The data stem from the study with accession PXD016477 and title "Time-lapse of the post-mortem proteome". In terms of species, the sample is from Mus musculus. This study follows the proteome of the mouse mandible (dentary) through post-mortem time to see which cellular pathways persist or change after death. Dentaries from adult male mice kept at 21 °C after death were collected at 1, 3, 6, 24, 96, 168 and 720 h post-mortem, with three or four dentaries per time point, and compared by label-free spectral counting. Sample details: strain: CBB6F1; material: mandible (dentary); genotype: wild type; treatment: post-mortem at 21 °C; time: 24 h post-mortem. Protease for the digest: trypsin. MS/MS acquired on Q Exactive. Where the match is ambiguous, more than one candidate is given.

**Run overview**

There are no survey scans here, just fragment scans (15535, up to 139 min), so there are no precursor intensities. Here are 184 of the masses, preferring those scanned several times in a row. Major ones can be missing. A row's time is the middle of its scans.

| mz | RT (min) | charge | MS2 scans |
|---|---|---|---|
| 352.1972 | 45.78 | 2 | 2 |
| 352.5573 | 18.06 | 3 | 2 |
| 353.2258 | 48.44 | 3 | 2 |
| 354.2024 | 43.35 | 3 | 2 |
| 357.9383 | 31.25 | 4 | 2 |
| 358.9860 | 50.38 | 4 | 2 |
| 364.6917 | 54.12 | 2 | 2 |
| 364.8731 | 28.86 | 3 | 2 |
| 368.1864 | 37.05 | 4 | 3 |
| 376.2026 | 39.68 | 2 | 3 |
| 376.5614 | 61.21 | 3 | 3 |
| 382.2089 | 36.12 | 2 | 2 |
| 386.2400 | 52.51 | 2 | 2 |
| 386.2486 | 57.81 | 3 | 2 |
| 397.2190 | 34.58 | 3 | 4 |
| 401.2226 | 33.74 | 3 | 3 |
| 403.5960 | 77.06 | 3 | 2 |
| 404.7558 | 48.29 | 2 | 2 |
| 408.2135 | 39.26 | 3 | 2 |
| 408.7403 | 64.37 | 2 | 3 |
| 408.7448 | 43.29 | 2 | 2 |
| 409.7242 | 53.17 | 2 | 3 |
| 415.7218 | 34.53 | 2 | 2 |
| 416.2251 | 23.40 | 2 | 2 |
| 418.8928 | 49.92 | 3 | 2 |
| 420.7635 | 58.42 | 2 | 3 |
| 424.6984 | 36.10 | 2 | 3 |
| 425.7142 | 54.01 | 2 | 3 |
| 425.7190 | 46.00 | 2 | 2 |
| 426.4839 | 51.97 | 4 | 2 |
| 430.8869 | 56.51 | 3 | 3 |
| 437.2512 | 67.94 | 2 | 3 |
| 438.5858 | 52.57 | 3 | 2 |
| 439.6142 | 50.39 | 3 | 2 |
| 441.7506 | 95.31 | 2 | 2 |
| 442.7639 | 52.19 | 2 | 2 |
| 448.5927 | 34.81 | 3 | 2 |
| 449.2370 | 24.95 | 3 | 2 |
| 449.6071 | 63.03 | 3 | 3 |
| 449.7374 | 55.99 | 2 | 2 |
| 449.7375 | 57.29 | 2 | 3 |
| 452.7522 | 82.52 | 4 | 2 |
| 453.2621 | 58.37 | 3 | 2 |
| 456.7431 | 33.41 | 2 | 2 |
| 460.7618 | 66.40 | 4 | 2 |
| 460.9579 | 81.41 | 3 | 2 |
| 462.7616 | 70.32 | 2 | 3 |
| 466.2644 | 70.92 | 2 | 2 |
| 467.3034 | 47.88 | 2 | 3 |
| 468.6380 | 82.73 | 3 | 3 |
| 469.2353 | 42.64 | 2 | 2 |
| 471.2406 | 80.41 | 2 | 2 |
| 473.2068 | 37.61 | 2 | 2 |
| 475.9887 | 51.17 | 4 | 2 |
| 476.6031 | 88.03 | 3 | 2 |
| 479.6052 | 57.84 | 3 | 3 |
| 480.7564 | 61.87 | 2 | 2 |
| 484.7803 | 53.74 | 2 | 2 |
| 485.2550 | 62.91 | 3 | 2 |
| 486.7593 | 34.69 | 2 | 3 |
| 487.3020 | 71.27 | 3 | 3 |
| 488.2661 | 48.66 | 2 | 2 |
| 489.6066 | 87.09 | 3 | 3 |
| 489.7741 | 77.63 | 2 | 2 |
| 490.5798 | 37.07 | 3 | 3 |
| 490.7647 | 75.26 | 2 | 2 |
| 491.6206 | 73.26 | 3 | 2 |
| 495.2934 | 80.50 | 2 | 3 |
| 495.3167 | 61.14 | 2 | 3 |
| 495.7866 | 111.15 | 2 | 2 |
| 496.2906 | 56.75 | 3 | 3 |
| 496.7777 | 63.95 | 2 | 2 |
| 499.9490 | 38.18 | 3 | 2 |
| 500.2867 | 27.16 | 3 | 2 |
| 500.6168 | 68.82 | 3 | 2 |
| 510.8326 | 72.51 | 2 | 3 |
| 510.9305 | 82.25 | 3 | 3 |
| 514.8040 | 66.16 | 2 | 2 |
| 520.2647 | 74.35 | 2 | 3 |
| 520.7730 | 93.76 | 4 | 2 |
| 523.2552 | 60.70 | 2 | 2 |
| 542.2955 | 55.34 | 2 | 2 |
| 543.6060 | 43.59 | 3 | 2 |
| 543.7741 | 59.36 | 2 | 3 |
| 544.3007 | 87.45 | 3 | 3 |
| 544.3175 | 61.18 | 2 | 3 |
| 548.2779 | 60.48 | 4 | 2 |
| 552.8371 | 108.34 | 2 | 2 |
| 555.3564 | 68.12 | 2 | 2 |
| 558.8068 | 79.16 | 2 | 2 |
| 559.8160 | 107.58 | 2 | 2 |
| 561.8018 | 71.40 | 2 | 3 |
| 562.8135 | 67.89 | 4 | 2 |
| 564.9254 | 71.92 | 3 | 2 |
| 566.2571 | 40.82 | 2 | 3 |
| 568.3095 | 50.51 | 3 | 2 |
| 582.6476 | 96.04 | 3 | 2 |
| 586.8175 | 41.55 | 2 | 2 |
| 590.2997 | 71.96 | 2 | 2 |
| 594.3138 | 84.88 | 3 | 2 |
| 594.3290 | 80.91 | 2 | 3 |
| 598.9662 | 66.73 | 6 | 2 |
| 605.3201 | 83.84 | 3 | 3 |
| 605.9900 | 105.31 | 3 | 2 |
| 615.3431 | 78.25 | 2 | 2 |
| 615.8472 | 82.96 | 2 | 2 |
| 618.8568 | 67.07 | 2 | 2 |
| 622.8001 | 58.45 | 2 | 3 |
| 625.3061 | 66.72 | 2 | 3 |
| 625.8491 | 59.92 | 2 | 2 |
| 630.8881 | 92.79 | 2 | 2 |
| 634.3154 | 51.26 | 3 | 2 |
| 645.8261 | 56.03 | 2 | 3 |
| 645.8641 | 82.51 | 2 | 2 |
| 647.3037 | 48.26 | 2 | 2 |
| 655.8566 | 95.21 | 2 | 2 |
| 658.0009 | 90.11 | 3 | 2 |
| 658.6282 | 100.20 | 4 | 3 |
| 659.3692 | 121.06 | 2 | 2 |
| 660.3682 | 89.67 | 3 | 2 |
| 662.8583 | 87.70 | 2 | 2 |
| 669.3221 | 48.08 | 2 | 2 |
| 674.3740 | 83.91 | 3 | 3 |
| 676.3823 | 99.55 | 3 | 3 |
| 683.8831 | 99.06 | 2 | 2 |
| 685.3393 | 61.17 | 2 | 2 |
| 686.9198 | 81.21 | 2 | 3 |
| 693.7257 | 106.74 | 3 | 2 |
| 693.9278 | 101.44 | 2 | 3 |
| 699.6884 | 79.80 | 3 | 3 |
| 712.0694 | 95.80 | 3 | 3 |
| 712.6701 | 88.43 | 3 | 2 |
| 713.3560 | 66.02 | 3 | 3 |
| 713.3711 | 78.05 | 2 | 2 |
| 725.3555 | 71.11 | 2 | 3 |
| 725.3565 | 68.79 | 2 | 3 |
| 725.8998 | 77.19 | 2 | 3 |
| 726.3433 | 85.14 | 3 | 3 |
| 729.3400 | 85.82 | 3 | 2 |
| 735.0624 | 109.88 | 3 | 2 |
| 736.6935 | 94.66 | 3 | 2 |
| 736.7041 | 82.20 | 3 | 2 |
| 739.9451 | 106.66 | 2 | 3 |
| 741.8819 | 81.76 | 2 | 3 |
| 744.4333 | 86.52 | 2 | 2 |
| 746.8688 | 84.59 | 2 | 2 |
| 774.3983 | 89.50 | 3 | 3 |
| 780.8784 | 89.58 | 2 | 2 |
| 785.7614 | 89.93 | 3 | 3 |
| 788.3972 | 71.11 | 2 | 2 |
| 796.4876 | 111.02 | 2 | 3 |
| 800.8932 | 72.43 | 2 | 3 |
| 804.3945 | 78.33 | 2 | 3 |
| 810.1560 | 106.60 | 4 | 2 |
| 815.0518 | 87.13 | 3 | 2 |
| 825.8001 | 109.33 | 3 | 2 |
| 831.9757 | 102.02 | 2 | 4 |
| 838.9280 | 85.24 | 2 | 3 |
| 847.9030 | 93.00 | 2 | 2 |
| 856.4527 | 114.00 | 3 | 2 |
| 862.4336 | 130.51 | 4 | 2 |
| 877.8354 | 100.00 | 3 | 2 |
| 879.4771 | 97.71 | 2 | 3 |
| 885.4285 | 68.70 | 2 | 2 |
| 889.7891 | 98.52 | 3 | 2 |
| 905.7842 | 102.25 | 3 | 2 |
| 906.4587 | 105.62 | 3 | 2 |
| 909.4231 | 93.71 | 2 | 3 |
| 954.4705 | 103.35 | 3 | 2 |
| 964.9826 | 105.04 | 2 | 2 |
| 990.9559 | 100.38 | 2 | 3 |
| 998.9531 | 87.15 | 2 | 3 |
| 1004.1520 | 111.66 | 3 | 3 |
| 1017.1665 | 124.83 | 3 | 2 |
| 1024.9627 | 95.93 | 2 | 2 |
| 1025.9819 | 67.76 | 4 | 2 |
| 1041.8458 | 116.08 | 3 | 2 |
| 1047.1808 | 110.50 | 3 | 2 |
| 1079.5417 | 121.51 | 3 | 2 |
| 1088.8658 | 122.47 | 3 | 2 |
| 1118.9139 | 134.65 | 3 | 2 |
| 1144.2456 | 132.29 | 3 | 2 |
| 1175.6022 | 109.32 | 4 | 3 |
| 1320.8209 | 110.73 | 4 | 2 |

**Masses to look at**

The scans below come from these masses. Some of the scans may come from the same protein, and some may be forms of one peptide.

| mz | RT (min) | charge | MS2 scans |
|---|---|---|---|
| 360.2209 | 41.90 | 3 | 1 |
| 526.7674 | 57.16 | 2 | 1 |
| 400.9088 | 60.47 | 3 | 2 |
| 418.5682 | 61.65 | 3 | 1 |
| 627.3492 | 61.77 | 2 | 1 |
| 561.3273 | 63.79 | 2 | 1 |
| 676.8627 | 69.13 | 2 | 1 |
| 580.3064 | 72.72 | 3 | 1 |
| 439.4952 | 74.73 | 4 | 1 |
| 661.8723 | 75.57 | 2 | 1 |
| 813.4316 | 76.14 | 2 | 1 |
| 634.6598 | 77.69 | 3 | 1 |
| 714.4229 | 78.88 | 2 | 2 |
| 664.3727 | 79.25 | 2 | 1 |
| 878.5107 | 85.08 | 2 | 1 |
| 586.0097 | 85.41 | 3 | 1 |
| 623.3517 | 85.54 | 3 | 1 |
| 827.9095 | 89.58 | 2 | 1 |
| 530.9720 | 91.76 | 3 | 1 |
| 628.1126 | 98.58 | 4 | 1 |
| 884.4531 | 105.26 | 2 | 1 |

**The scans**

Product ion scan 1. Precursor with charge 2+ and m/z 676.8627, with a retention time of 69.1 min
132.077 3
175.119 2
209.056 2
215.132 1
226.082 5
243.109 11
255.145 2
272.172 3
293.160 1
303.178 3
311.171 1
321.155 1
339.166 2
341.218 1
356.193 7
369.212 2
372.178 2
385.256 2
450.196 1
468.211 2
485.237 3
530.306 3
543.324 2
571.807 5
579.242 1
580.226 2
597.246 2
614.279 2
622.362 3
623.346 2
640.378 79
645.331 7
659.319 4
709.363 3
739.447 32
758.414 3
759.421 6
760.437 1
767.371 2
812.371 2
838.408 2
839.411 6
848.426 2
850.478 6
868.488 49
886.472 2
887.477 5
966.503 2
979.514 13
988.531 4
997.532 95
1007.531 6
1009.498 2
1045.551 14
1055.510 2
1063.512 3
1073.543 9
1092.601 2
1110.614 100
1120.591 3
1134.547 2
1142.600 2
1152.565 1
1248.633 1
Peak identities: 175.119 [y1 +R] | 272.172 [y2 +P] | 385.256 [y3 +L] | 543.324 [y5 +SA] | 640.378 [y6 +P] | 739.447 [y7 +V] | 868.488 [y8 +E] | 997.532 [y9 +E] | 1110.614 [y10 +L] | 243.109 [b2 +NQ] | 356.193 [b3 +L] | 485.237 [b4 +E] | 614.279 [b5 +E] | 255.145 [y2-NH3] | 622.362 [y6-H2O] | 623.346 [y6-NH3] | 850.478 [y8-H2O] | 979.514 [y9-H2O] | 1092.601 [y10-H2O] | 226.082 [b2-NH3] | 339.166 [b3-NH3] | 468.211 [b4-NH3] | 597.246 [b5-NH3] | 369.212 [internal PSAL] | 372.178 [internal LEE]
Peptide matches:
1. NQLEEVPSALPR (prob. 0.99)
Protein: Prolargin (Prelp, Q9JK53)

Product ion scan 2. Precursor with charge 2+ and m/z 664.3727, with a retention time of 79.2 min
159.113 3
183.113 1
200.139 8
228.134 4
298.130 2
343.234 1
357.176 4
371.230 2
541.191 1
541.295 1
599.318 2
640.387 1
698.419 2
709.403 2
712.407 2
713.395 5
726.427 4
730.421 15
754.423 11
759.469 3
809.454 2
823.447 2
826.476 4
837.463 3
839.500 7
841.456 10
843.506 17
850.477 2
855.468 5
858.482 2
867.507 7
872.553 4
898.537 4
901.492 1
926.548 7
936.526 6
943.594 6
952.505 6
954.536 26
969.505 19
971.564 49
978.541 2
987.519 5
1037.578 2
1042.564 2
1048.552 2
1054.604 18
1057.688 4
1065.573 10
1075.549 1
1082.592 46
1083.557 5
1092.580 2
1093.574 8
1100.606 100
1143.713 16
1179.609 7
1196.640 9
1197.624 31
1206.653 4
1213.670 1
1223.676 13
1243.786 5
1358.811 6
Peak identities: 730.421 [y6] | 843.506 [y7 +L] | 971.564 [y8 +Q] | 1100.606 [y9 +E] | 228.134 [b2 +NL] | 357.176 [b3 +E] | 754.423 [b6 +QLR] | 867.507 [b7 +L] | 954.536 [b8 +S] | 1082.592 [b9 +Q] | 1196.640 [b10 +N] | 712.407 [y6-H2O] | 713.395 [y6-NH3] | 826.476 [y7-NH3] | 850.477 [b7-NH3] | 936.526 [b8-H2O] | 1065.573 [b9-NH3] | 1179.609 [b10-NH3] | 200.139 [a2] | 726.427 [a6] | 926.548 [a8] | 1054.604 [a9]
Peptide matches:
1. NLEQLRLSQNL (prob. 0.99)
Protein: Prolargin (Prelp, Q9JK53)

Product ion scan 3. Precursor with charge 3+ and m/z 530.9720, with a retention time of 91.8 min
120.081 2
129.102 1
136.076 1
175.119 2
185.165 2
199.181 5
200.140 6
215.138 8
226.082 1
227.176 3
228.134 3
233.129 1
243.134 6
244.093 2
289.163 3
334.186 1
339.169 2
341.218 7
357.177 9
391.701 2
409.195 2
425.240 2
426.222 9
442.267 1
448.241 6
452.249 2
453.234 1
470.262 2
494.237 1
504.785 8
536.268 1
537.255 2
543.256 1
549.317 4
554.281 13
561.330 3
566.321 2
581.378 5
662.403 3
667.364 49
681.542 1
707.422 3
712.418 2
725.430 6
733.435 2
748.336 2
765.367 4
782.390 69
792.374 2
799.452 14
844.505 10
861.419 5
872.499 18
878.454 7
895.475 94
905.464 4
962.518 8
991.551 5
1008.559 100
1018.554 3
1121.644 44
Peak identities: 175.119 [y1 +R] | 289.163 [y2 +N] | 426.222 [y3 +H] | 554.281 [y4 +Q] | 667.364 [y5 +L] | 334.186 [y5++] | 782.390 [y6 +D] | 391.701 [y6++] | 895.475 [y7 +L] | 448.241 [y7++] | 1008.559 [y8 +L] | 504.785 [y8++] | 1121.644 [y9 +L] | 561.330 [y9++] | 243.134 [b2 +LE] | 357.177 [b3 +N] | 470.262 [b4 +L] | 409.195 [y3-NH3] | 536.268 [y4-H2O] | 537.255 [y4-NH3] | 765.367 [y6-NH3] | 878.454 [y7-NH3] | 339.169 [b3-H2O] | 452.249 [b4-H2O] | 453.234 [b4-NH3] | 566.321 [b5-NH3] | 215.138 [a2] | 442.267 [a4] | 199.181 [internal LL-CO] | 200.140 [internal NL-CO] | 226.082 [internal EN-H2O] | 227.176 [internal LL] | 228.134 [internal NL] | 244.093 [internal EN] | 341.218 [internal NLL] | 494.237 [internal DLQH]
Peptide matches:
1. LENLLLLDLQHNR (prob. 0.99)
Protein: Prolargin (Prelp, Q9JK53)

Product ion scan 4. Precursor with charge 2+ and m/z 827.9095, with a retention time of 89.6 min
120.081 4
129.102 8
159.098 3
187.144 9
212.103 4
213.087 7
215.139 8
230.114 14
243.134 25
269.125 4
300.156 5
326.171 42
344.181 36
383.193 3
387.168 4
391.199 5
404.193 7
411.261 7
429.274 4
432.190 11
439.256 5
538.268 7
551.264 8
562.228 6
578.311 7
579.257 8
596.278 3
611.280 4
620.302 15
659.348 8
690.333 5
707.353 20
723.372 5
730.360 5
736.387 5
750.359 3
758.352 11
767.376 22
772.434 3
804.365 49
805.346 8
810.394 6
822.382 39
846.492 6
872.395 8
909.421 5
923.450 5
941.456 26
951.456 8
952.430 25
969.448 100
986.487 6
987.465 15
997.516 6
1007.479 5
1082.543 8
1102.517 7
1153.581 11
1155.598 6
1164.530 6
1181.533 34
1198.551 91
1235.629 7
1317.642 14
Peak identities: 230.114 [y2 +PN] | 620.302 [y5 +KDF] | 767.376 [y6 +F] | 987.465 [y8 +GY] | 1198.551 [y10 +PN] | 243.134 [b2 +IE] | 344.181 [b3 +T] | 212.103 [y2-H2O] | 213.087 [y2-NH3] | 969.448 [y8-H2O] | 1181.533 [y10-NH3] | 326.171 [b3-H2O] | 439.256 [b4-H2O] | 215.139 [a2] | 269.125 [internal PNG] | 391.199 [internal FKD] | 432.190 [internal PNGY] | 538.268 [internal FKDF] | 579.257 [internal PNGYF] | 707.353 [internal PNGYFK] | 120.081 [imm F]
Peptide matches:
1. IETIPNGYFKDFPN (prob. 0.99)
Protein: Prolargin (Prelp, Q9JK53)

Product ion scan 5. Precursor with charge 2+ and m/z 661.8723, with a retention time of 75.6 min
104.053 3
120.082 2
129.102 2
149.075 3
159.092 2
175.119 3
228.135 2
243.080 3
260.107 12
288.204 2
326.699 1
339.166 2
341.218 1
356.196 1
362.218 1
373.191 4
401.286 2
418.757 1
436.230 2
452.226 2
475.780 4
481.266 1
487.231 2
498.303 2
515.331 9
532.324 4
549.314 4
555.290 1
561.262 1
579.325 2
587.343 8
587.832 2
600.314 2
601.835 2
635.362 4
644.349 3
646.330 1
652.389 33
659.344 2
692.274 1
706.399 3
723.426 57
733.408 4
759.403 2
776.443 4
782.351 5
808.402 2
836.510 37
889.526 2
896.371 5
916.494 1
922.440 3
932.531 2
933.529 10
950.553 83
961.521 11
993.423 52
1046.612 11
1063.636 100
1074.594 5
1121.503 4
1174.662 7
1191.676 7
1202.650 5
Peak identities: 175.119 [y1 +R] | 288.204 [y2 +L] | 401.286 [y3 +I] | 515.331 [y4 +N] | 652.389 [y5 +H] | 326.699 [y5++] | 723.426 [y6 +A] | 362.218 [y6++] | 836.510 [y7 +L] | 418.757 [y7++] | 950.553 [y8 +N] | 475.780 [y8++] | 1063.636 [y9 +L] | 532.324 [y9++] | 260.107 [b2 +MQ] | 373.191 [b3 +L] | 487.231 [b4 +N] | 600.314 [b5 +L] | 498.303 [y4-NH3] | 635.362 [y5-NH3] | 706.399 [y6-NH3] | 933.529 [y8-NH3] | 1046.612 [y9-NH3] | 1174.662 [y10-NH3] | 587.832 [y10-NH3++] | 243.080 [b2-NH3] | 228.135 [internal LN] | 341.218 [internal LNL] | 436.230 [internal NLAH] | 104.053 [imm M]
Peptide matches:
1. MQLNLAHNILR (prob. 0.99)
Protein: Prolargin (Prelp, Q9JK53)

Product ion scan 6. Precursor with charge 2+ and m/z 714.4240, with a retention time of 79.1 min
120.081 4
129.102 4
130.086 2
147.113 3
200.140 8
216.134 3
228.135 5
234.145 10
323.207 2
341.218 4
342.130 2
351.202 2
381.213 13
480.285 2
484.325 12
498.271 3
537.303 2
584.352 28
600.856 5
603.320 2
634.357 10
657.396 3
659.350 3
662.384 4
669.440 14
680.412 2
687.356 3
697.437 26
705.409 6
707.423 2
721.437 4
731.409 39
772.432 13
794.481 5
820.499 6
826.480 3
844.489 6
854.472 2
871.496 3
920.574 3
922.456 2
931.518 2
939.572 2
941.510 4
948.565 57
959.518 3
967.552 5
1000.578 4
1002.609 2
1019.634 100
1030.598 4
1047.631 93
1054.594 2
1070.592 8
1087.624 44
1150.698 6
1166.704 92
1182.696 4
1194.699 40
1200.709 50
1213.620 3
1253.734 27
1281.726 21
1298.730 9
Peak identities: 147.113 [y1 +K] | 234.145 [y2 +S] | 381.213 [y3 +F] | 480.285 [y4 +V] | 537.303 [y5 +G] | 634.357 [y6 +P] | 731.409 [y7 +P] | 844.489 [y8 +I] | 1087.624 [y10 +SR] | 1200.709 [y11 +I] | 600.856 [y11++] | 657.396 [y12++ +L] | 228.135 [b2 +NL] | 341.218 [b3 +I] | 584.352 [b5 +SR] | 697.437 [b6 +I] | 794.481 [b7 +P] | 948.565 [b9 +PG] | 1047.631 [b10 +V] | 1194.699 [b11 +F] | 1281.726 [b12 +S] | 129.102 [y1-H2O] | 130.086 [y1-NH3] | 216.134 [y2-H2O] | 826.480 [y8-H2O] | 1070.592 [y10-NH3] | 1182.696 [y11-H2O] | 323.207 [b3-H2O] | 680.412 [b6-NH3] | 1030.598 [b10-NH3] | 200.140 [a2] | 669.440 [a6] | 920.574 [a9] | 1019.634 [a10] | 1166.704 [a11] | 1253.734 [a12] | 351.202 [internal PPGV] | 498.271 [internal PPGVF] | 120.081 [imm F]
Peptide matches:
1. NLISRIPPGVFSK (prob. 0.99)
Protein: Prolargin (Prelp, Q9JK53)

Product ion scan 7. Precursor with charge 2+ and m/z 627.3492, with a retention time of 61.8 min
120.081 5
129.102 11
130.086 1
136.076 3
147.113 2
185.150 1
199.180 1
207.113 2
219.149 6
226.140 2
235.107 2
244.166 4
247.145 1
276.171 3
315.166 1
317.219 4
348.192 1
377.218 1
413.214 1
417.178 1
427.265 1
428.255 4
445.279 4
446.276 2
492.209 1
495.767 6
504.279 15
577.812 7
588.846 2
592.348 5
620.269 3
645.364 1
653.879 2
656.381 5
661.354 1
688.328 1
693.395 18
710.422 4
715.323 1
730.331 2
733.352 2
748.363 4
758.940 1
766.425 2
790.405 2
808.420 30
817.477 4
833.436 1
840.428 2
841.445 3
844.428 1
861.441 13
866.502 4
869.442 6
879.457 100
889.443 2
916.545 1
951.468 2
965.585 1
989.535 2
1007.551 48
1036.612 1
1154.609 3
Peak identities: 147.113 [y1 +K] | 317.219 [y3 +GL] | 445.279 [y4 +Q] | 592.348 [y5 +F] | 693.395 [y6 +T] | 808.420 [y7 +D] | 879.457 [y8 +A] | 1007.551 [y9 +K] | 504.279 [y9++] | 1154.609 [y10 +F] | 577.812 [y10++] | 247.145 [b2 +VF] | 446.276 [b4 +KA] | 129.102 [y1-H2O] | 130.086 [y1-NH3] | 427.265 [y4-H2O] | 428.255 [y4-NH3] | 790.405 [y7-H2O] | 861.441 [y8-H2O] | 989.535 [y9-H2O] | 495.767 [y9-NH3++] | 219.149 [a2] | 276.171 [internal FK] | 315.166 [internal KAD] | 492.209 [internal DTFQ] | 120.081 [imm F]
Peptide matches:
1. VFKADTFQGLK (prob. 0.99)
Protein: Prolargin (Prelp, Q9JK53)

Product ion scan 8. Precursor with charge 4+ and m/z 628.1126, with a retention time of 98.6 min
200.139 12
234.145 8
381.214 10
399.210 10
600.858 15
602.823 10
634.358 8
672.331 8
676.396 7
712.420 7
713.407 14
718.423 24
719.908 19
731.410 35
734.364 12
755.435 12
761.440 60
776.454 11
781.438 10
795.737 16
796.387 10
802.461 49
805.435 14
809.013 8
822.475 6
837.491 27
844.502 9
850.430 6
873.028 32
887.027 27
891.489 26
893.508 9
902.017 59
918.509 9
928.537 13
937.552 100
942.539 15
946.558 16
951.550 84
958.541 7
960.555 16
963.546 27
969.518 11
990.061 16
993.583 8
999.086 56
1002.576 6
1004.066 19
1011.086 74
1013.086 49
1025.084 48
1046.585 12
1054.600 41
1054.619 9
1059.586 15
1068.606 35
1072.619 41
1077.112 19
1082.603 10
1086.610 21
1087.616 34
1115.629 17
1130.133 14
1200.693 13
Relative to scan 6, the neutral mass is about 1081.59 Da heavier. The peaks in common include scan 6's y2, y3, y6, y7, y8, y10, y11 and y11++.
Peak identities: 234.145 [y2 +SK] | 381.214 [y3 +F] | 634.358 [y6 +PGV] | 731.410 [y7 +P] | 844.502 [y8 +I] | 1087.616 [y10 +SR] | 1200.693 [y11 +I] | 600.858 [y11++] | 1013.086 [y18++] | 1077.112 [y19++ +Q] | 718.423 [y19+++] | 761.440 [y20+++ +E] | 1082.603 [b9] | 755.435 [b13++] | 713.407 [y7-H2O] | 1068.606 [y19-NH3++] | 1130.133 [b20-NH3++] | 200.139 [a2] | 1054.600 [a9]
Peptide matches:
1. NLEQLRLSQNLISRIPPGVFSK (prob. 0.99)
Protein: Prolargin (Prelp, Q9JK53)

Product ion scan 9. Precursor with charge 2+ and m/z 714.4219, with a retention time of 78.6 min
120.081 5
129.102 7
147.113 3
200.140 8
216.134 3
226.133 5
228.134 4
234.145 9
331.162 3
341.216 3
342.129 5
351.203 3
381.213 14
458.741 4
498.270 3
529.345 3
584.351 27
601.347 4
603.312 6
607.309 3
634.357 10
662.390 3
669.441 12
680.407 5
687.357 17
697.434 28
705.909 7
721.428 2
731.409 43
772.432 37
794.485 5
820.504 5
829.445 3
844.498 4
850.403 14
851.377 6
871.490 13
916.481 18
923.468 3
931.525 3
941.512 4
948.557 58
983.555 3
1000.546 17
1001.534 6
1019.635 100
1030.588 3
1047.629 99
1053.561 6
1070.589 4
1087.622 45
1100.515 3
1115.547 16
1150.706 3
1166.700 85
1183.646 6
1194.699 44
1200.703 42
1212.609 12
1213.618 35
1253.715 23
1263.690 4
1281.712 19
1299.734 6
The same precursor as scan 6. Recurring here: scan 6's y1, y2, y3, y6, y7, y8, y10 and y11.
Peak identities: 147.113 [y1 +K] | 234.145 [y2 +S] | 381.213 [y3 +F] | 634.357 [y6 +PGV] | 731.409 [y7 +P] | 844.498 [y8 +I] | 1087.622 [y10 +SR] | 1200.703 [y11 +I] | 228.134 [b2 +NL] | 341.216 [b3 +I] | 584.351 [b5 +SR] | 697.434 [b6 +I] | 794.485 [b7 +P] | 948.557 [b9 +PG] | 1047.629 [b10 +V] | 1194.699 [b11 +F] | 129.102 [y1-H2O] | 216.134 [y2-H2O] | 1070.589 [y10-NH3] | 680.407 [b6-NH3] | 200.140 [a2] | 669.441 [a6] | 1019.635 [a10] | 1166.700 [a11] | 705.909 [precursor-NH3++] | 351.203 [internal PPGV] | 498.270 [internal PPGVF] | 120.081 [imm F]
Peptide matches:
1. NLISRIPPGVFSK (prob. 0.99)
Protein: Prolargin (Prelp, Q9JK53)

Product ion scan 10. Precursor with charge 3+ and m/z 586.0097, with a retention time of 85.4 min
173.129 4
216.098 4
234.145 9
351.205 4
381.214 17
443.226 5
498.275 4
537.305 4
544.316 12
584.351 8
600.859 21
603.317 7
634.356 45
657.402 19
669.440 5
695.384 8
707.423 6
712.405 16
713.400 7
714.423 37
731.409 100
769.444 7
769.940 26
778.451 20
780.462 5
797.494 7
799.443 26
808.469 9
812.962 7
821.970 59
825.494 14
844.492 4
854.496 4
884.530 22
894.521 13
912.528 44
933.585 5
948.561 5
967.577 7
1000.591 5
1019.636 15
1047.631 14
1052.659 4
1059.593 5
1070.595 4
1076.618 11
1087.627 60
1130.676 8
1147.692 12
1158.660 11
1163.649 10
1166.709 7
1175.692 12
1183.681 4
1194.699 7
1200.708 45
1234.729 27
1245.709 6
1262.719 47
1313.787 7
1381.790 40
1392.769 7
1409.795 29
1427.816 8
Compared with scan 6, the neutral mass is about 328.17 Da heavier. The peaks in common include scan 6's y5, y6, y7, y8, y10, y11, y11++ and y12++. Moved by the same mass: scan 6's b5 to 912.528 (b8 here).
Peak identities: 234.145 [y2 +SK] | 381.214 [y3 +F] | 537.305 [y5 +GV] | 634.356 [y6 +P] | 731.409 [y7 +P] | 844.492 [y8 +I] | 1000.591 [y9 +R] | 1087.627 [y10 +S] | 544.316 [y10++] | 1200.708 [y11 +I] | 600.859 [y11++] | 1313.787 [y12 +L] | 657.402 [y12++] | 714.423 [y13++ +N] | 778.451 [y14++ +Q] | 821.970 [y15++ +S] | 443.226 [b4] | 912.528 [b8] | 713.400 [y7-H2O] | 1070.595 [y10-NH3] | 1183.681 [y11-NH3] | 769.444 [y14-H2O++] | 769.940 [y14-NH3++] | 812.962 [y15-H2O++] | 894.521 [b8-H2O] | 173.129 [a2] | 884.530 [a8] | 216.098 [internal SQ] | 351.205 [internal PPGV] | 498.275 [internal PPGVF]
Peptide matches:
1. LSQNLISRIPPGVFSK (prob. 0.99)
Protein: Prolargin (Prelp, Q9JK53)

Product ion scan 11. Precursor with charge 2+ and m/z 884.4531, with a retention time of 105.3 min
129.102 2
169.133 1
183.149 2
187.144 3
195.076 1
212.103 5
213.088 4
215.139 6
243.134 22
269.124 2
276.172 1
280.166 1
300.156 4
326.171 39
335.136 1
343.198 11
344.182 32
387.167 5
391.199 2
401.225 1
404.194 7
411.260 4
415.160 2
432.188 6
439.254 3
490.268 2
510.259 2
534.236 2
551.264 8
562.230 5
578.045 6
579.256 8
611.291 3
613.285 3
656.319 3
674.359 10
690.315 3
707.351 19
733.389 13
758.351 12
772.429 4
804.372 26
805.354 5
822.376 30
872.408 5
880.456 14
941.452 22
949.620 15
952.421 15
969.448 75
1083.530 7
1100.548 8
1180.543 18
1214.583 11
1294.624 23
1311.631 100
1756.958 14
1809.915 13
Against scan 4, the neutral mass is about 113.09 Da heavier. Recurring here: that scan's b2 and b3. Shifted by that mass: that scan's y2 to 343.198 (y3 here), y5 to 733.389 (y6 here), y6 to 880.456 (y7 here), y8 to 1100.548 (y9 here), y10 to 1311.631 (y11 here).
Peak identities: 343.198 [y3 +PNL] | 490.268 [y4 +F] | 733.389 [y6 +KD] | 880.456 [y7 +F] | 1100.548 [y9 +GY] | 1214.583 [y10 +N] | 1311.631 [y11 +P] | 656.319 [y11++] | 243.134 [b2 +IE] | 344.182 [b3 +T] | 326.171 [b3-H2O] | 439.254 [b4-H2O] | 215.139 [a2] | 212.103 [internal PN] | 269.124 [internal PNG] | 276.172 [internal FK] | 335.136 [internal NGY] | 391.199 [internal FKD] | 432.188 [internal PNGY] | 579.256 [internal PNGYF] | 707.351 [internal PNGYFK]
Peptide matches:
1. IETIPNGYFKDFPNL (prob. 0.99)
Protein: Prolargin (Prelp, Q9JK53)

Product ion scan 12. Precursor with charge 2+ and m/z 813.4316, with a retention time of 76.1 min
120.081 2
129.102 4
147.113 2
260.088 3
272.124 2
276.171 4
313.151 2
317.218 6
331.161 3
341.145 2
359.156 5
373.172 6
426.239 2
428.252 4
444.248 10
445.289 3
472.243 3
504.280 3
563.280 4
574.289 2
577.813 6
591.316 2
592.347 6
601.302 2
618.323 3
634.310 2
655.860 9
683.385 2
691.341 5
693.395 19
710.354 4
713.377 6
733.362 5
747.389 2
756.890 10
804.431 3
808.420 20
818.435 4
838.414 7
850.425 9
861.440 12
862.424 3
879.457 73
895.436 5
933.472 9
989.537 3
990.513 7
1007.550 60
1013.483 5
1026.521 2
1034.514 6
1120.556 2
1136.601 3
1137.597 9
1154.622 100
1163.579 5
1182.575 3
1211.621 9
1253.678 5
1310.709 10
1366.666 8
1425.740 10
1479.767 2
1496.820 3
Compared with scan 7, the neutral mass is about 372.16 Da heavier. The peaks in common include that scan's y5, y6, y7, y8, y9, y9++, y10 and y10++. Moved by the same mass: that scan's b4 to 818.435 (b8 here).
Peak identities: 147.113 [y1 +K] | 317.218 [y3 +GL] | 592.347 [y5 +FQ] | 693.395 [y6 +T] | 808.420 [y7 +D] | 879.457 [y8 +A] | 1007.550 [y9 +K] | 504.280 [y9++] | 1154.622 [y10 +F] | 577.813 [y10++] | 1253.678 [y11 +V] | 1310.709 [y12 +G] | 655.860 [y12++] | 1425.740 [y13 +D] | 713.377 [y13++] | 756.890 [y14++ +S] | 373.172 [b4] | 472.243 [b5 +V] | 818.435 [b8 +FKA] | 933.472 [b9 +D] | 1034.514 [b10 +T] | 1366.666 [b13 +FQG] | 129.102 [y1-H2O] | 428.252 [y4-NH3] | 861.440 [y8-H2O] | 862.424 [y8-NH3] | 989.537 [y9-H2O] | 1136.601 [y10-H2O] | 1137.597 [y10-NH3] | 601.302 [b6-H2O] | 1163.579 [b11-H2O] | 444.248 [a5] | 804.431 [precursor-H2O++] | 260.088 [internal SDG] | 272.124 [internal DGV] | 276.171 [internal FK] | 359.156 [internal SDGV] | 120.081 [imm F]
Peptide matches:
1. LSDGVFKADTFQGLK (prob. 0.99)
Protein: Prolargin (Prelp, Q9JK53)

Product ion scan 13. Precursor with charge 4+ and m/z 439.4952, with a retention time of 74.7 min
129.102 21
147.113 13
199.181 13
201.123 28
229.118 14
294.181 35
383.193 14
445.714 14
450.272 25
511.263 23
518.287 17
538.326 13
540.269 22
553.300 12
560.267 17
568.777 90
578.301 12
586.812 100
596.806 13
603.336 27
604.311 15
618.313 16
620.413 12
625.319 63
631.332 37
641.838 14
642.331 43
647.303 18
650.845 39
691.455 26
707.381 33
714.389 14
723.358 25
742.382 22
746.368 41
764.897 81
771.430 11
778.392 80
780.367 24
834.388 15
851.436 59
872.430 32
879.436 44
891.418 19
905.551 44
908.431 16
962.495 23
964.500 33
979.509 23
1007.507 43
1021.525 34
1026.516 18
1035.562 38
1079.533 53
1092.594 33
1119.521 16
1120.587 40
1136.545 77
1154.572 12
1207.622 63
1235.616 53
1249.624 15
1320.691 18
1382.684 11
Peak identities: 147.113 [y1 +K] | 294.181 [y2 +F] | 450.272 [y4 +GV] | 1035.562 [y9] | 518.287 [y9++] | 586.812 [y10++ +H] | 650.845 [y11++ +Q] | 707.381 [y12++ +L] | 764.897 [y13++ +D] | 129.102 [y1-H2O] | 578.301 [y10-NH3++] | 641.838 [y11-H2O++] | 642.331 [y11-NH3++] | 199.181 [a2]
Peptide matches:
1. LLDLQHNRLSDGVFK (prob. 0.99)
Protein: Prolargin (Prelp, Q9JK53)

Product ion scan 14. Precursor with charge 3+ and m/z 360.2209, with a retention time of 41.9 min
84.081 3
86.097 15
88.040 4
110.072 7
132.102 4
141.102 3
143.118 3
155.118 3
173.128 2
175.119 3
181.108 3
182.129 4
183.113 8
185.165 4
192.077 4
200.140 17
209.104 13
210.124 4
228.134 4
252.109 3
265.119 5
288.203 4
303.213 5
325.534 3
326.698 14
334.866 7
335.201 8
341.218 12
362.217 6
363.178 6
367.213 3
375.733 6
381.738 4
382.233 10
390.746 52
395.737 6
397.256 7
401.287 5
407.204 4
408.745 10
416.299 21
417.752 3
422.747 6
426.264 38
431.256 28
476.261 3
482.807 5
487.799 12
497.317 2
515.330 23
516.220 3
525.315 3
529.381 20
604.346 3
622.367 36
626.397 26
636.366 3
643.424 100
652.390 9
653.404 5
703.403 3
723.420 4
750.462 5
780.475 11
Peak identities: 303.213 [y2 +RK] | 416.299 [y3 +L] | 529.381 [y4 +I] | 643.424 [y5 +N] | 780.475 [y6 +H] | 390.746 [y6++] | 426.264 [y7++ +A] | 482.807 [y8++ +L] | 228.134 [b2 +NL] | 626.397 [y5-NH3] | 382.233 [y6-NH3++] | 417.752 [y7-NH3++] | 210.124 [b2-H2O] | 200.140 [a2] | 181.108 [internal AH-CO] | 209.104 [internal AH] | 252.109 [internal HN] | 341.218 [internal NIL] | 497.317 [internal NILR] | 84.081 [imm K-NH3] | 86.097 [imm L/I] | 110.072 [imm H]
Peptide matches:
1. NLAHNILRK (prob. 0.99)
Protein: Prolargin (Prelp, Q9JK53)

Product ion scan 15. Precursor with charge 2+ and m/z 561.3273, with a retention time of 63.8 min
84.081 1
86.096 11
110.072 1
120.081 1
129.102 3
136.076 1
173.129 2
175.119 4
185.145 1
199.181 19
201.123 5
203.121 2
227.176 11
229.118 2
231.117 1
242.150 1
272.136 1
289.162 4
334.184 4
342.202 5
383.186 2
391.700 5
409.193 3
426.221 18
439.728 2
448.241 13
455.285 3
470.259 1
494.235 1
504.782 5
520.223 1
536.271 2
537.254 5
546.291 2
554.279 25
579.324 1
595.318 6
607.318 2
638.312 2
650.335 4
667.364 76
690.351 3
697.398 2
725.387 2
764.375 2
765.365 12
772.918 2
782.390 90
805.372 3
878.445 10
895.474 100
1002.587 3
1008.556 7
Compared with scan 3, the neutral mass is about 469.25 Da lighter. The peaks in common include that scan's y5, y5++, y6, y6++, y7, y7++, y8 and y8++.
Peak identities: 175.119 [y1 +R] | 289.162 [y2 +N] | 426.221 [y3 +H] | 554.279 [y4 +Q] | 667.364 [y5 +L] | 334.184 [y5++] | 782.390 [y6 +D] | 391.700 [y6++] | 895.474 [y7 +L] | 448.241 [y7++] | 1008.556 [y8 +L] | 504.782 [y8++] | 227.176 [b2 +LL] | 455.285 [b4 +LD] | 272.136 [y2-NH3] | 409.193 [y3-NH3] | 536.271 [y4-H2O] | 537.254 [y4-NH3] | 650.335 [y5-NH3] | 764.375 [y6-H2O] | 765.365 [y6-NH3] | 383.186 [y6-NH3++] | 878.445 [y7-NH3] | 439.728 [y7-NH3++] | 199.181 [a2] | 201.123 [internal LD-CO] | 229.118 [internal LD] | 242.150 [internal LQ] | 342.202 [internal LLD] | 470.259 [internal LDLQ] | 494.235 [internal DLQH] | 86.096 [imm L/I] | 110.072 [imm H]
Peptide matches:
1. LLLDLQHNR (prob. 0.99)
Protein: Prolargin (Prelp, Q9JK53)

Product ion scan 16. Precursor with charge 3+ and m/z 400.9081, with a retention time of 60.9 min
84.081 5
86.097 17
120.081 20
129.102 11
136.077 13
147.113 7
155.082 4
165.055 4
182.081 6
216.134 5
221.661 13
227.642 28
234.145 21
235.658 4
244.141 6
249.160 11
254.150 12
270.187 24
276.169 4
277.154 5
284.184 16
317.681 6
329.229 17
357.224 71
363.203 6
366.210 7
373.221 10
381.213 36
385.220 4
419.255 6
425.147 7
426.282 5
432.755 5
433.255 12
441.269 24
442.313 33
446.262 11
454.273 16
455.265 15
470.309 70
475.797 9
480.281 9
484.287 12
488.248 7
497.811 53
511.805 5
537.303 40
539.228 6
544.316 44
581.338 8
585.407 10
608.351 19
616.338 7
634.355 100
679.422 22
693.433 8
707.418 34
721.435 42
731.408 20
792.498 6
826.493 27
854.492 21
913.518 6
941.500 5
Relative to scan 9, this peptide measures about 227.13 Da lighter. Shared peaks include that scan's y1, y2, y3, y6 and y7. Moved by the same mass: that scan's b5 to 357.224 (b3 here), b6 to 470.309 (b4 here), b9 to 721.435 (b7 here).
Peak identities: 147.113 [y1 +K] | 234.145 [y2 +S] | 381.213 [y3 +F] | 480.281 [y4 +V] | 537.303 [y5 +G] | 634.355 [y6 +P] | 317.681 [y6++] | 731.408 [y7 +P] | 366.210 [y7++] | 544.316 [y10++ +SRI] | 357.224 [b3 +ISR] | 470.309 [b4 +I] | 235.658 [b4++] | 284.184 [b5++ +P] | 721.435 [b7 +PG] | 484.287 [b9++ +VF] | 129.102 [y1-H2O] | 216.134 [y2-H2O] | 363.203 [y3-H2O] | 329.229 [a3] | 442.313 [a4] | 155.082 [internal PG] | 244.141 [internal SR] | 254.150 [internal PGV] | 488.248 [internal PGVFS] | 84.081 [imm K-NH3] | 86.097 [imm L/I] | 120.081 [imm F]
Peptide matches:
1. ISRIPPGVFSK (prob. 0.99)
Protein: Prolargin (Prelp, Q9JK53)

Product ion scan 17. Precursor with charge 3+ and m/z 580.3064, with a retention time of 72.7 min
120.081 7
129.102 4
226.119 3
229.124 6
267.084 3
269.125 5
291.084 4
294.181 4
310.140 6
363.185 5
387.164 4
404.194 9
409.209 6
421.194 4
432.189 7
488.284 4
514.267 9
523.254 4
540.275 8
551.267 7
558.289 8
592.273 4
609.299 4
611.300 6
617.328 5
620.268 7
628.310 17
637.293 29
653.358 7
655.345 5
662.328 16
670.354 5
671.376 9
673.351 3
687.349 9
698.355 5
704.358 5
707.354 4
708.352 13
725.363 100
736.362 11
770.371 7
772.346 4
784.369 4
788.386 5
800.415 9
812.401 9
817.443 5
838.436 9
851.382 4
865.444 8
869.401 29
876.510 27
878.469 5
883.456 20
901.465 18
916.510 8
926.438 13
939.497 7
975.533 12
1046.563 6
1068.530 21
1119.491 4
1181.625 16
Peak identities: 294.181 [y2 +FK] | 229.124 [y3++ +Y] | 514.267 [y4 +G] | 628.310 [y5 +N] | 725.363 [y6 +P] | 363.185 [y6++] | 939.497 [y8 +TI] | 1068.530 [y9 +E] | 1181.625 [y10 +I] | 558.289 [b5] | 671.376 [b6 +I] | 800.415 [b7 +E] | 901.465 [b8 +T] | 129.102 [y1-H2O] | 540.275 [b5-H2O] | 653.358 [b6-H2O] | 883.456 [b8-H2O] | 788.386 [b14-NH3++] | 269.125 [internal PNG] | 432.189 [internal PNGY] | 120.081 [imm F]
Peptide matches:
1. LDSNKIETIPNGYFK (prob. 0.99)
Protein: Prolargin (Prelp, Q9JK53)

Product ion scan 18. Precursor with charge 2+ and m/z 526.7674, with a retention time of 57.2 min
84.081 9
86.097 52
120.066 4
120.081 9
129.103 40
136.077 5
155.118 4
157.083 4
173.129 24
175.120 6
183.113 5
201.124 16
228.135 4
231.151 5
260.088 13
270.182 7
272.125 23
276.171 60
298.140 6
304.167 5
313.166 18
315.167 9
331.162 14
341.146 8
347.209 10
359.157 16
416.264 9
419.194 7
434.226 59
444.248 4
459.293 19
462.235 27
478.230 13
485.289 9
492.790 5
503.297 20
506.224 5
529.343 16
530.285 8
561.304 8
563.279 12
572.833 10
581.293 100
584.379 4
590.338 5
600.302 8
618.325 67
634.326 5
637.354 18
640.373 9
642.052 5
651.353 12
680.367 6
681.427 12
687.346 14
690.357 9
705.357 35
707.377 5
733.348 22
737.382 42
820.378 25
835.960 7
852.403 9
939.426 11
Against scan 12, the neutral mass is about 573.33 Da lighter. Shifted by that mass: that scan's y6 to 120.066 (y1 here), y9 to 434.226 (y4 here), y10 to 581.293 (y5 here), y12 to 737.382 (y7 here), y13 to 852.403 (y8 here).
Peak identities: 120.066 [y1 +T] | 434.226 [y4 +KAD] | 581.293 [y5 +F] | 680.367 [y6 +V] | 737.382 [y7 +G] | 852.403 [y8 +D] | 201.124 [b2 +LS] | 563.279 [y5-H2O] | 183.113 [b2-H2O] | 298.140 [b3-H2O] | 173.129 [a2] | 260.088 [internal SDG] | 272.125 [internal DGV] | 304.167 [internal GVF] | 315.167 [internal KAD] | 347.209 [internal FKA] | 359.157 [internal SDGV] | 419.194 [internal DGVF] | 462.235 [internal FKAD] | 84.081 [imm K-NH3] | 86.097 [imm L/I] | 120.081 [imm F]
Peptide matches:
1. LSDGVFKADT (prob. 0.99)
Protein: Prolargin (Prelp, Q9JK53)

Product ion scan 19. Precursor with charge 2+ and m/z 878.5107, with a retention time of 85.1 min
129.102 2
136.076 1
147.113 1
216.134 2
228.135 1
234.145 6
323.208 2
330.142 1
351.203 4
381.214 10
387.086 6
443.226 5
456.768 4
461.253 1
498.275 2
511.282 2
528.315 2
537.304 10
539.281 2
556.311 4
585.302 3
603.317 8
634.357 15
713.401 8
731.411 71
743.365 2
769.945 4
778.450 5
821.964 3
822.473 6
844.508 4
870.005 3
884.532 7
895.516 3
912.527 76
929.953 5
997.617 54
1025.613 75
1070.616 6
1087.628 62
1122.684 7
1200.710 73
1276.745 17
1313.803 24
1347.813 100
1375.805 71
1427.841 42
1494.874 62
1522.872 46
The same neutral mass as scan 10, in a different charge state and at about the same time. Recurring here: that scan's y5, y6, y7, y10, y11, y12, y14++ and y15++.
Peak identities: 147.113 [y1 +K] | 234.145 [y2 +S] | 381.214 [y3 +F] | 537.304 [y5 +GV] | 634.357 [y6 +P] | 731.411 [y7 +P] | 1087.628 [y10 +SRI] | 1200.710 [y11 +I] | 1313.803 [y12 +L] | 1427.841 [y13 +N] | 778.450 [y14++ +Q] | 821.964 [y15++ +S] | 443.226 [b4] | 556.311 [b5 +L] | 912.527 [b8 +ISR] | 456.768 [b8++] | 1025.613 [b9 +I] | 1276.745 [b12 +PPG] | 1375.805 [b13 +V] | 1522.872 [b14 +F] | 129.102 [y1-H2O] | 216.134 [y2-H2O] | 713.401 [y7-H2O] | 769.945 [y14-NH3++] | 539.281 [b5-NH3] | 528.315 [a5] | 884.532 [a8] | 997.617 [a9] | 1347.813 [a13] | 1494.874 [a14] | 870.005 [precursor-NH3++] | 228.135 [internal NL] | 330.142 [internal SQN] | 351.203 [internal PPGV] | 498.275 [internal PPGVF] | 585.302 [internal PPGVFS] | 822.473 [y15++ isotope]
Peptide matches:
1. LSQNLISRIPPGVFSK (prob. 0.99)
Protein: Prolargin (Prelp, Q9JK53)

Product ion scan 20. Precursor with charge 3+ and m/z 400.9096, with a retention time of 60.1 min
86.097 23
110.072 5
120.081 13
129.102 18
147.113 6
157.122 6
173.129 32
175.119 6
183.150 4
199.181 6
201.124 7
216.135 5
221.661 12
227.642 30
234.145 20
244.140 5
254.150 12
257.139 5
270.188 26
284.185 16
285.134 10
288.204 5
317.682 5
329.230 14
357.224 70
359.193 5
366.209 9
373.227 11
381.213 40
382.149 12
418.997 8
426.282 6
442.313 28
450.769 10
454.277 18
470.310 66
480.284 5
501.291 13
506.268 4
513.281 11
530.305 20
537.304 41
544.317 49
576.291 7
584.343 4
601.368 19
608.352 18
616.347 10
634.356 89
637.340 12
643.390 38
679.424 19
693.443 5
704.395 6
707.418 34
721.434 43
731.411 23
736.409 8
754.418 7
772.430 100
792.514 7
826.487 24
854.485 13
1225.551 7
Same precursor as scan 16. The peaks in common include that scan's y3, y4, y5, y6, y6++, y7, y7++ and y10++.
Peak identities: 147.113 [y1 +K] | 234.145 [y2 +S] | 381.213 [y3 +F] | 480.284 [y4 +V] | 537.304 [y5 +G] | 634.356 [y6 +P] | 317.682 [y6++] | 731.411 [y7 +P] | 366.209 [y7++] | 544.317 [y10++ +SRI] | 201.124 [b2 +IS] | 357.224 [b3 +R] | 470.310 [b4 +I] | 284.185 [b5++ +P] | 721.434 [b7 +PG] | 129.102 [y1-H2O] | 216.135 [y2-H2O] | 616.347 [y6-H2O] | 826.487 [y8-H2O] | 173.129 [a2] | 329.230 [a3] | 442.313 [a4] | 693.443 [a7] | 244.140 [internal SR] | 254.150 [internal PGV] | 454.277 [internal SRIP] | 86.097 [imm L/I] | 120.081 [imm F]
Peptide matches:
1. ISRIPPGVFSK (prob. 0.99)
Protein: Prolargin (Prelp, Q9JK53)

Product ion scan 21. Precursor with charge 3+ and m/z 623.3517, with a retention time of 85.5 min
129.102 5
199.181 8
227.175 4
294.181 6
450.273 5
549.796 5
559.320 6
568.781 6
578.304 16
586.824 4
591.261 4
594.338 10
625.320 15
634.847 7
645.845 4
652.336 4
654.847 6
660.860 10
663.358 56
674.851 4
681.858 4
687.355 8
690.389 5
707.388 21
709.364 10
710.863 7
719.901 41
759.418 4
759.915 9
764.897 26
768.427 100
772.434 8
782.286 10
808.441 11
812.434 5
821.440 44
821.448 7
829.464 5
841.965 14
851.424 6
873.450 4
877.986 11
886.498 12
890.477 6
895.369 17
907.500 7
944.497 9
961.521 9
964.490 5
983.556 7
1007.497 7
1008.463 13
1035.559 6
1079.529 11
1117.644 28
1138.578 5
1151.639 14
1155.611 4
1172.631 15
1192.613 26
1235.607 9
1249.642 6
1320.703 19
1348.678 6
Against scan 13, this peptide measures about 113.08 Da heavier. Recurring here: scan 13's y2, y4, y9, y10++, y12++ and y13++.
Peak identities: 294.181 [y2 +FK] | 450.273 [y4 +GV] | 652.336 [y6 +SD] | 1035.559 [y9 +NRL] | 1172.631 [y10 +H] | 586.824 [y10++] | 707.388 [y12++ +LQ] | 764.897 [y13++ +D] | 821.440 [y14++ +L] | 877.986 [y15++ +L] | 227.175 [b2 +LL] | 129.102 [y1-H2O] | 1155.611 [y10-NH3] | 578.304 [y10-NH3++] | 812.434 [y14-H2O++] | 199.181 [a2]
Peptide matches:
1. LLLDLQHNRLSDGVFK (prob. 0.99)
Protein: Prolargin (Prelp, Q9JK53)

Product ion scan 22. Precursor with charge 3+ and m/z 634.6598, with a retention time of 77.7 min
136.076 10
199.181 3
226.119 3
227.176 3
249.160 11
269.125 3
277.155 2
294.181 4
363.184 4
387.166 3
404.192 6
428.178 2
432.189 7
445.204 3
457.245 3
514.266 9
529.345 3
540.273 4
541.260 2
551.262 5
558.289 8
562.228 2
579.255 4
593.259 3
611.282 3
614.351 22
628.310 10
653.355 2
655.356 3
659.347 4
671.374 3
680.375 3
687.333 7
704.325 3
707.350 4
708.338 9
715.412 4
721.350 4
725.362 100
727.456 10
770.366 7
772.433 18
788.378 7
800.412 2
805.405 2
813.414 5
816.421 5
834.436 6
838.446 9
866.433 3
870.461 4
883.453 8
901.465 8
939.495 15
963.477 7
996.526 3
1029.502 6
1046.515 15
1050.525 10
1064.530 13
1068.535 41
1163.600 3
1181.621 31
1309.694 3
Relative to scan 17, the neutral mass is about 163.06 Da heavier. Recurring here: scan 17's y2, y4, y5, y6, y6++, y8, y9 and y10. Shifted by that mass: that scan's b5 to 721.350 (b6 here), b6 to 834.436 (b7 here), b7 to 963.477 (b8 here), b8 to 1064.530 (b9 here).
Peak identities: 294.181 [y2 +FK] | 457.245 [y3 +Y] | 514.266 [y4 +G] | 628.310 [y5 +N] | 725.362 [y6 +P] | 363.184 [y6++] | 838.446 [y7 +I] | 939.495 [y8 +T] | 1068.535 [y9 +E] | 1181.621 [y10 +I] | 655.356 [y11++ +K] | 813.414 [y14++ +DSN] | 277.155 [b2 +YL] | 593.259 [b5 +DSN] | 721.350 [b6 +K] | 834.436 [b7 +I] | 963.477 [b8 +E] | 1064.530 [b9 +T] | 611.282 [y5-NH3] | 708.338 [y6-NH3] | 1050.525 [y9-H2O] | 1163.600 [y10-H2O] | 704.325 [b6-NH3] | 816.421 [b7-H2O] | 1046.515 [b9-H2O] | 249.160 [a2] | 269.125 [internal PNG] | 432.189 [internal PNGY] | 445.204 [internal DSNK] | 579.255 [internal PNGYF] | 136.076 [imm Y]
Peptide matches:
1. YLDSNKIETIPNGYFK (prob. 0.99)
Protein: Prolargin (Prelp, Q9JK53)

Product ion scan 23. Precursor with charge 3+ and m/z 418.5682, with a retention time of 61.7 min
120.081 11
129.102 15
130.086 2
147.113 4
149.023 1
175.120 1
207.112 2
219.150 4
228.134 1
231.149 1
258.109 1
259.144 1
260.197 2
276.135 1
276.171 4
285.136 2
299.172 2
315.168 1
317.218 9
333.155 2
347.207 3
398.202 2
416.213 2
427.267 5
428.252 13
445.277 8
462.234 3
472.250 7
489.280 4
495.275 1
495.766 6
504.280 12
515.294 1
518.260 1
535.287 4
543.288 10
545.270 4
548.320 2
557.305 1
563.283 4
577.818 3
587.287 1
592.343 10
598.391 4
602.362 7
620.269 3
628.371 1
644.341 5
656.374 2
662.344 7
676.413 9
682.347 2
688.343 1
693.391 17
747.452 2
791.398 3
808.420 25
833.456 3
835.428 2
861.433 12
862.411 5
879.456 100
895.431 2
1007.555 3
Same neutral mass as scan 7, at another charge and at about the same time. The peaks in common include scan 7's y4, y5, y6, y7, y8, y9, y9++ and y10++.
Peak identities: 147.113 [y1 +K] | 260.197 [y2 +L] | 317.218 [y3 +G] | 445.277 [y4 +Q] | 592.343 [y5 +F] | 693.391 [y6 +T] | 808.420 [y7 +D] | 879.456 [y8 +A] | 1007.555 [y9 +K] | 504.280 [y9++] | 577.818 [y10++ +F] | 129.102 [y1-H2O] | 130.086 [y1-NH3] | 427.267 [y4-H2O] | 428.252 [y4-NH3] | 495.275 [y9-H2O++] | 495.766 [y9-NH3++] | 543.288 [b5-H2O] | 644.341 [b6-H2O] | 219.150 [a2] | 276.135 [internal FQ] | 276.171 [internal FK] | 299.172 [internal QGL] | 315.168 [internal KAD] | 333.155 [internal FQG] | 347.207 [internal FKA] | 416.213 [internal KADT] | 462.234 [internal FKAD] | 120.081 [imm F]
Peptide matches:
1. VFKADTFQGLK (prob. 0.99)
Protein: Prolargin (Prelp, Q9JK53)

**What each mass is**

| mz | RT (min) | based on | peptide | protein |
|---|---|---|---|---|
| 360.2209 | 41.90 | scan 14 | NLAHNILRK | Prelp |
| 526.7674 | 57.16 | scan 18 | LSDGVFKADT | Prelp |
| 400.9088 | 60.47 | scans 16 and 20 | ISRIPPGVFSK | Prelp |
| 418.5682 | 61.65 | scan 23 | VFKADTFQGLK | Prelp |
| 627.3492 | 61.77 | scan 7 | VFKADTFQGLK | Prelp |
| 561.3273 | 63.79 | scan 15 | LLLDLQHNR | Prelp |
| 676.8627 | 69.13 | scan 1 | NQLEEVPSALPR | Prelp |
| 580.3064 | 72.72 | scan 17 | LDSNKIETIPNGYFK | Prelp |
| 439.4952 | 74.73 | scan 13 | LLDLQHNRLSDGVFK | Prelp |
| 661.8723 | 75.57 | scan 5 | MQLNLAHNILR | Prelp |
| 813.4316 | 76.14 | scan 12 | LSDGVFKADTFQGLK | Prelp |
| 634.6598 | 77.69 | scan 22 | YLDSNKIETIPNGYFK | Prelp |
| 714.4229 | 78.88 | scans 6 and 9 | NLISRIPPGVFSK | Prelp |
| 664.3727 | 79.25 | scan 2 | NLEQLRLSQNL | Prelp |
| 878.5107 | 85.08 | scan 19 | LSQNLISRIPPGVFSK | Prelp |
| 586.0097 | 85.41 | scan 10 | LSQNLISRIPPGVFSK | Prelp |
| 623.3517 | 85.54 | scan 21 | LLLDLQHNRLSDGVFK | Prelp |
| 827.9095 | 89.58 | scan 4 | IETIPNGYFKDFPN | Prelp |
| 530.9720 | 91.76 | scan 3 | LENLLLLDLQHNR | Prelp |
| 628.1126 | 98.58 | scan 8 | NLEQLRLSQNLISRIPPGVFSK | Prelp |
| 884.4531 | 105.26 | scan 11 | IETIPNGYFKDFPNL | Prelp |

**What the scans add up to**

- Scans 1, 2, 3, 4, 5, 6, 7, 8, 9, 10, 11, 12, 13, 14, 15, 16, 17, 18, 19, 20, 21, 22 and 23: 19 peptides of Prolargin (Prelp, Q9JK53). These scans cover residues 156-217, 220-231 and 244-264 of its 378 residues.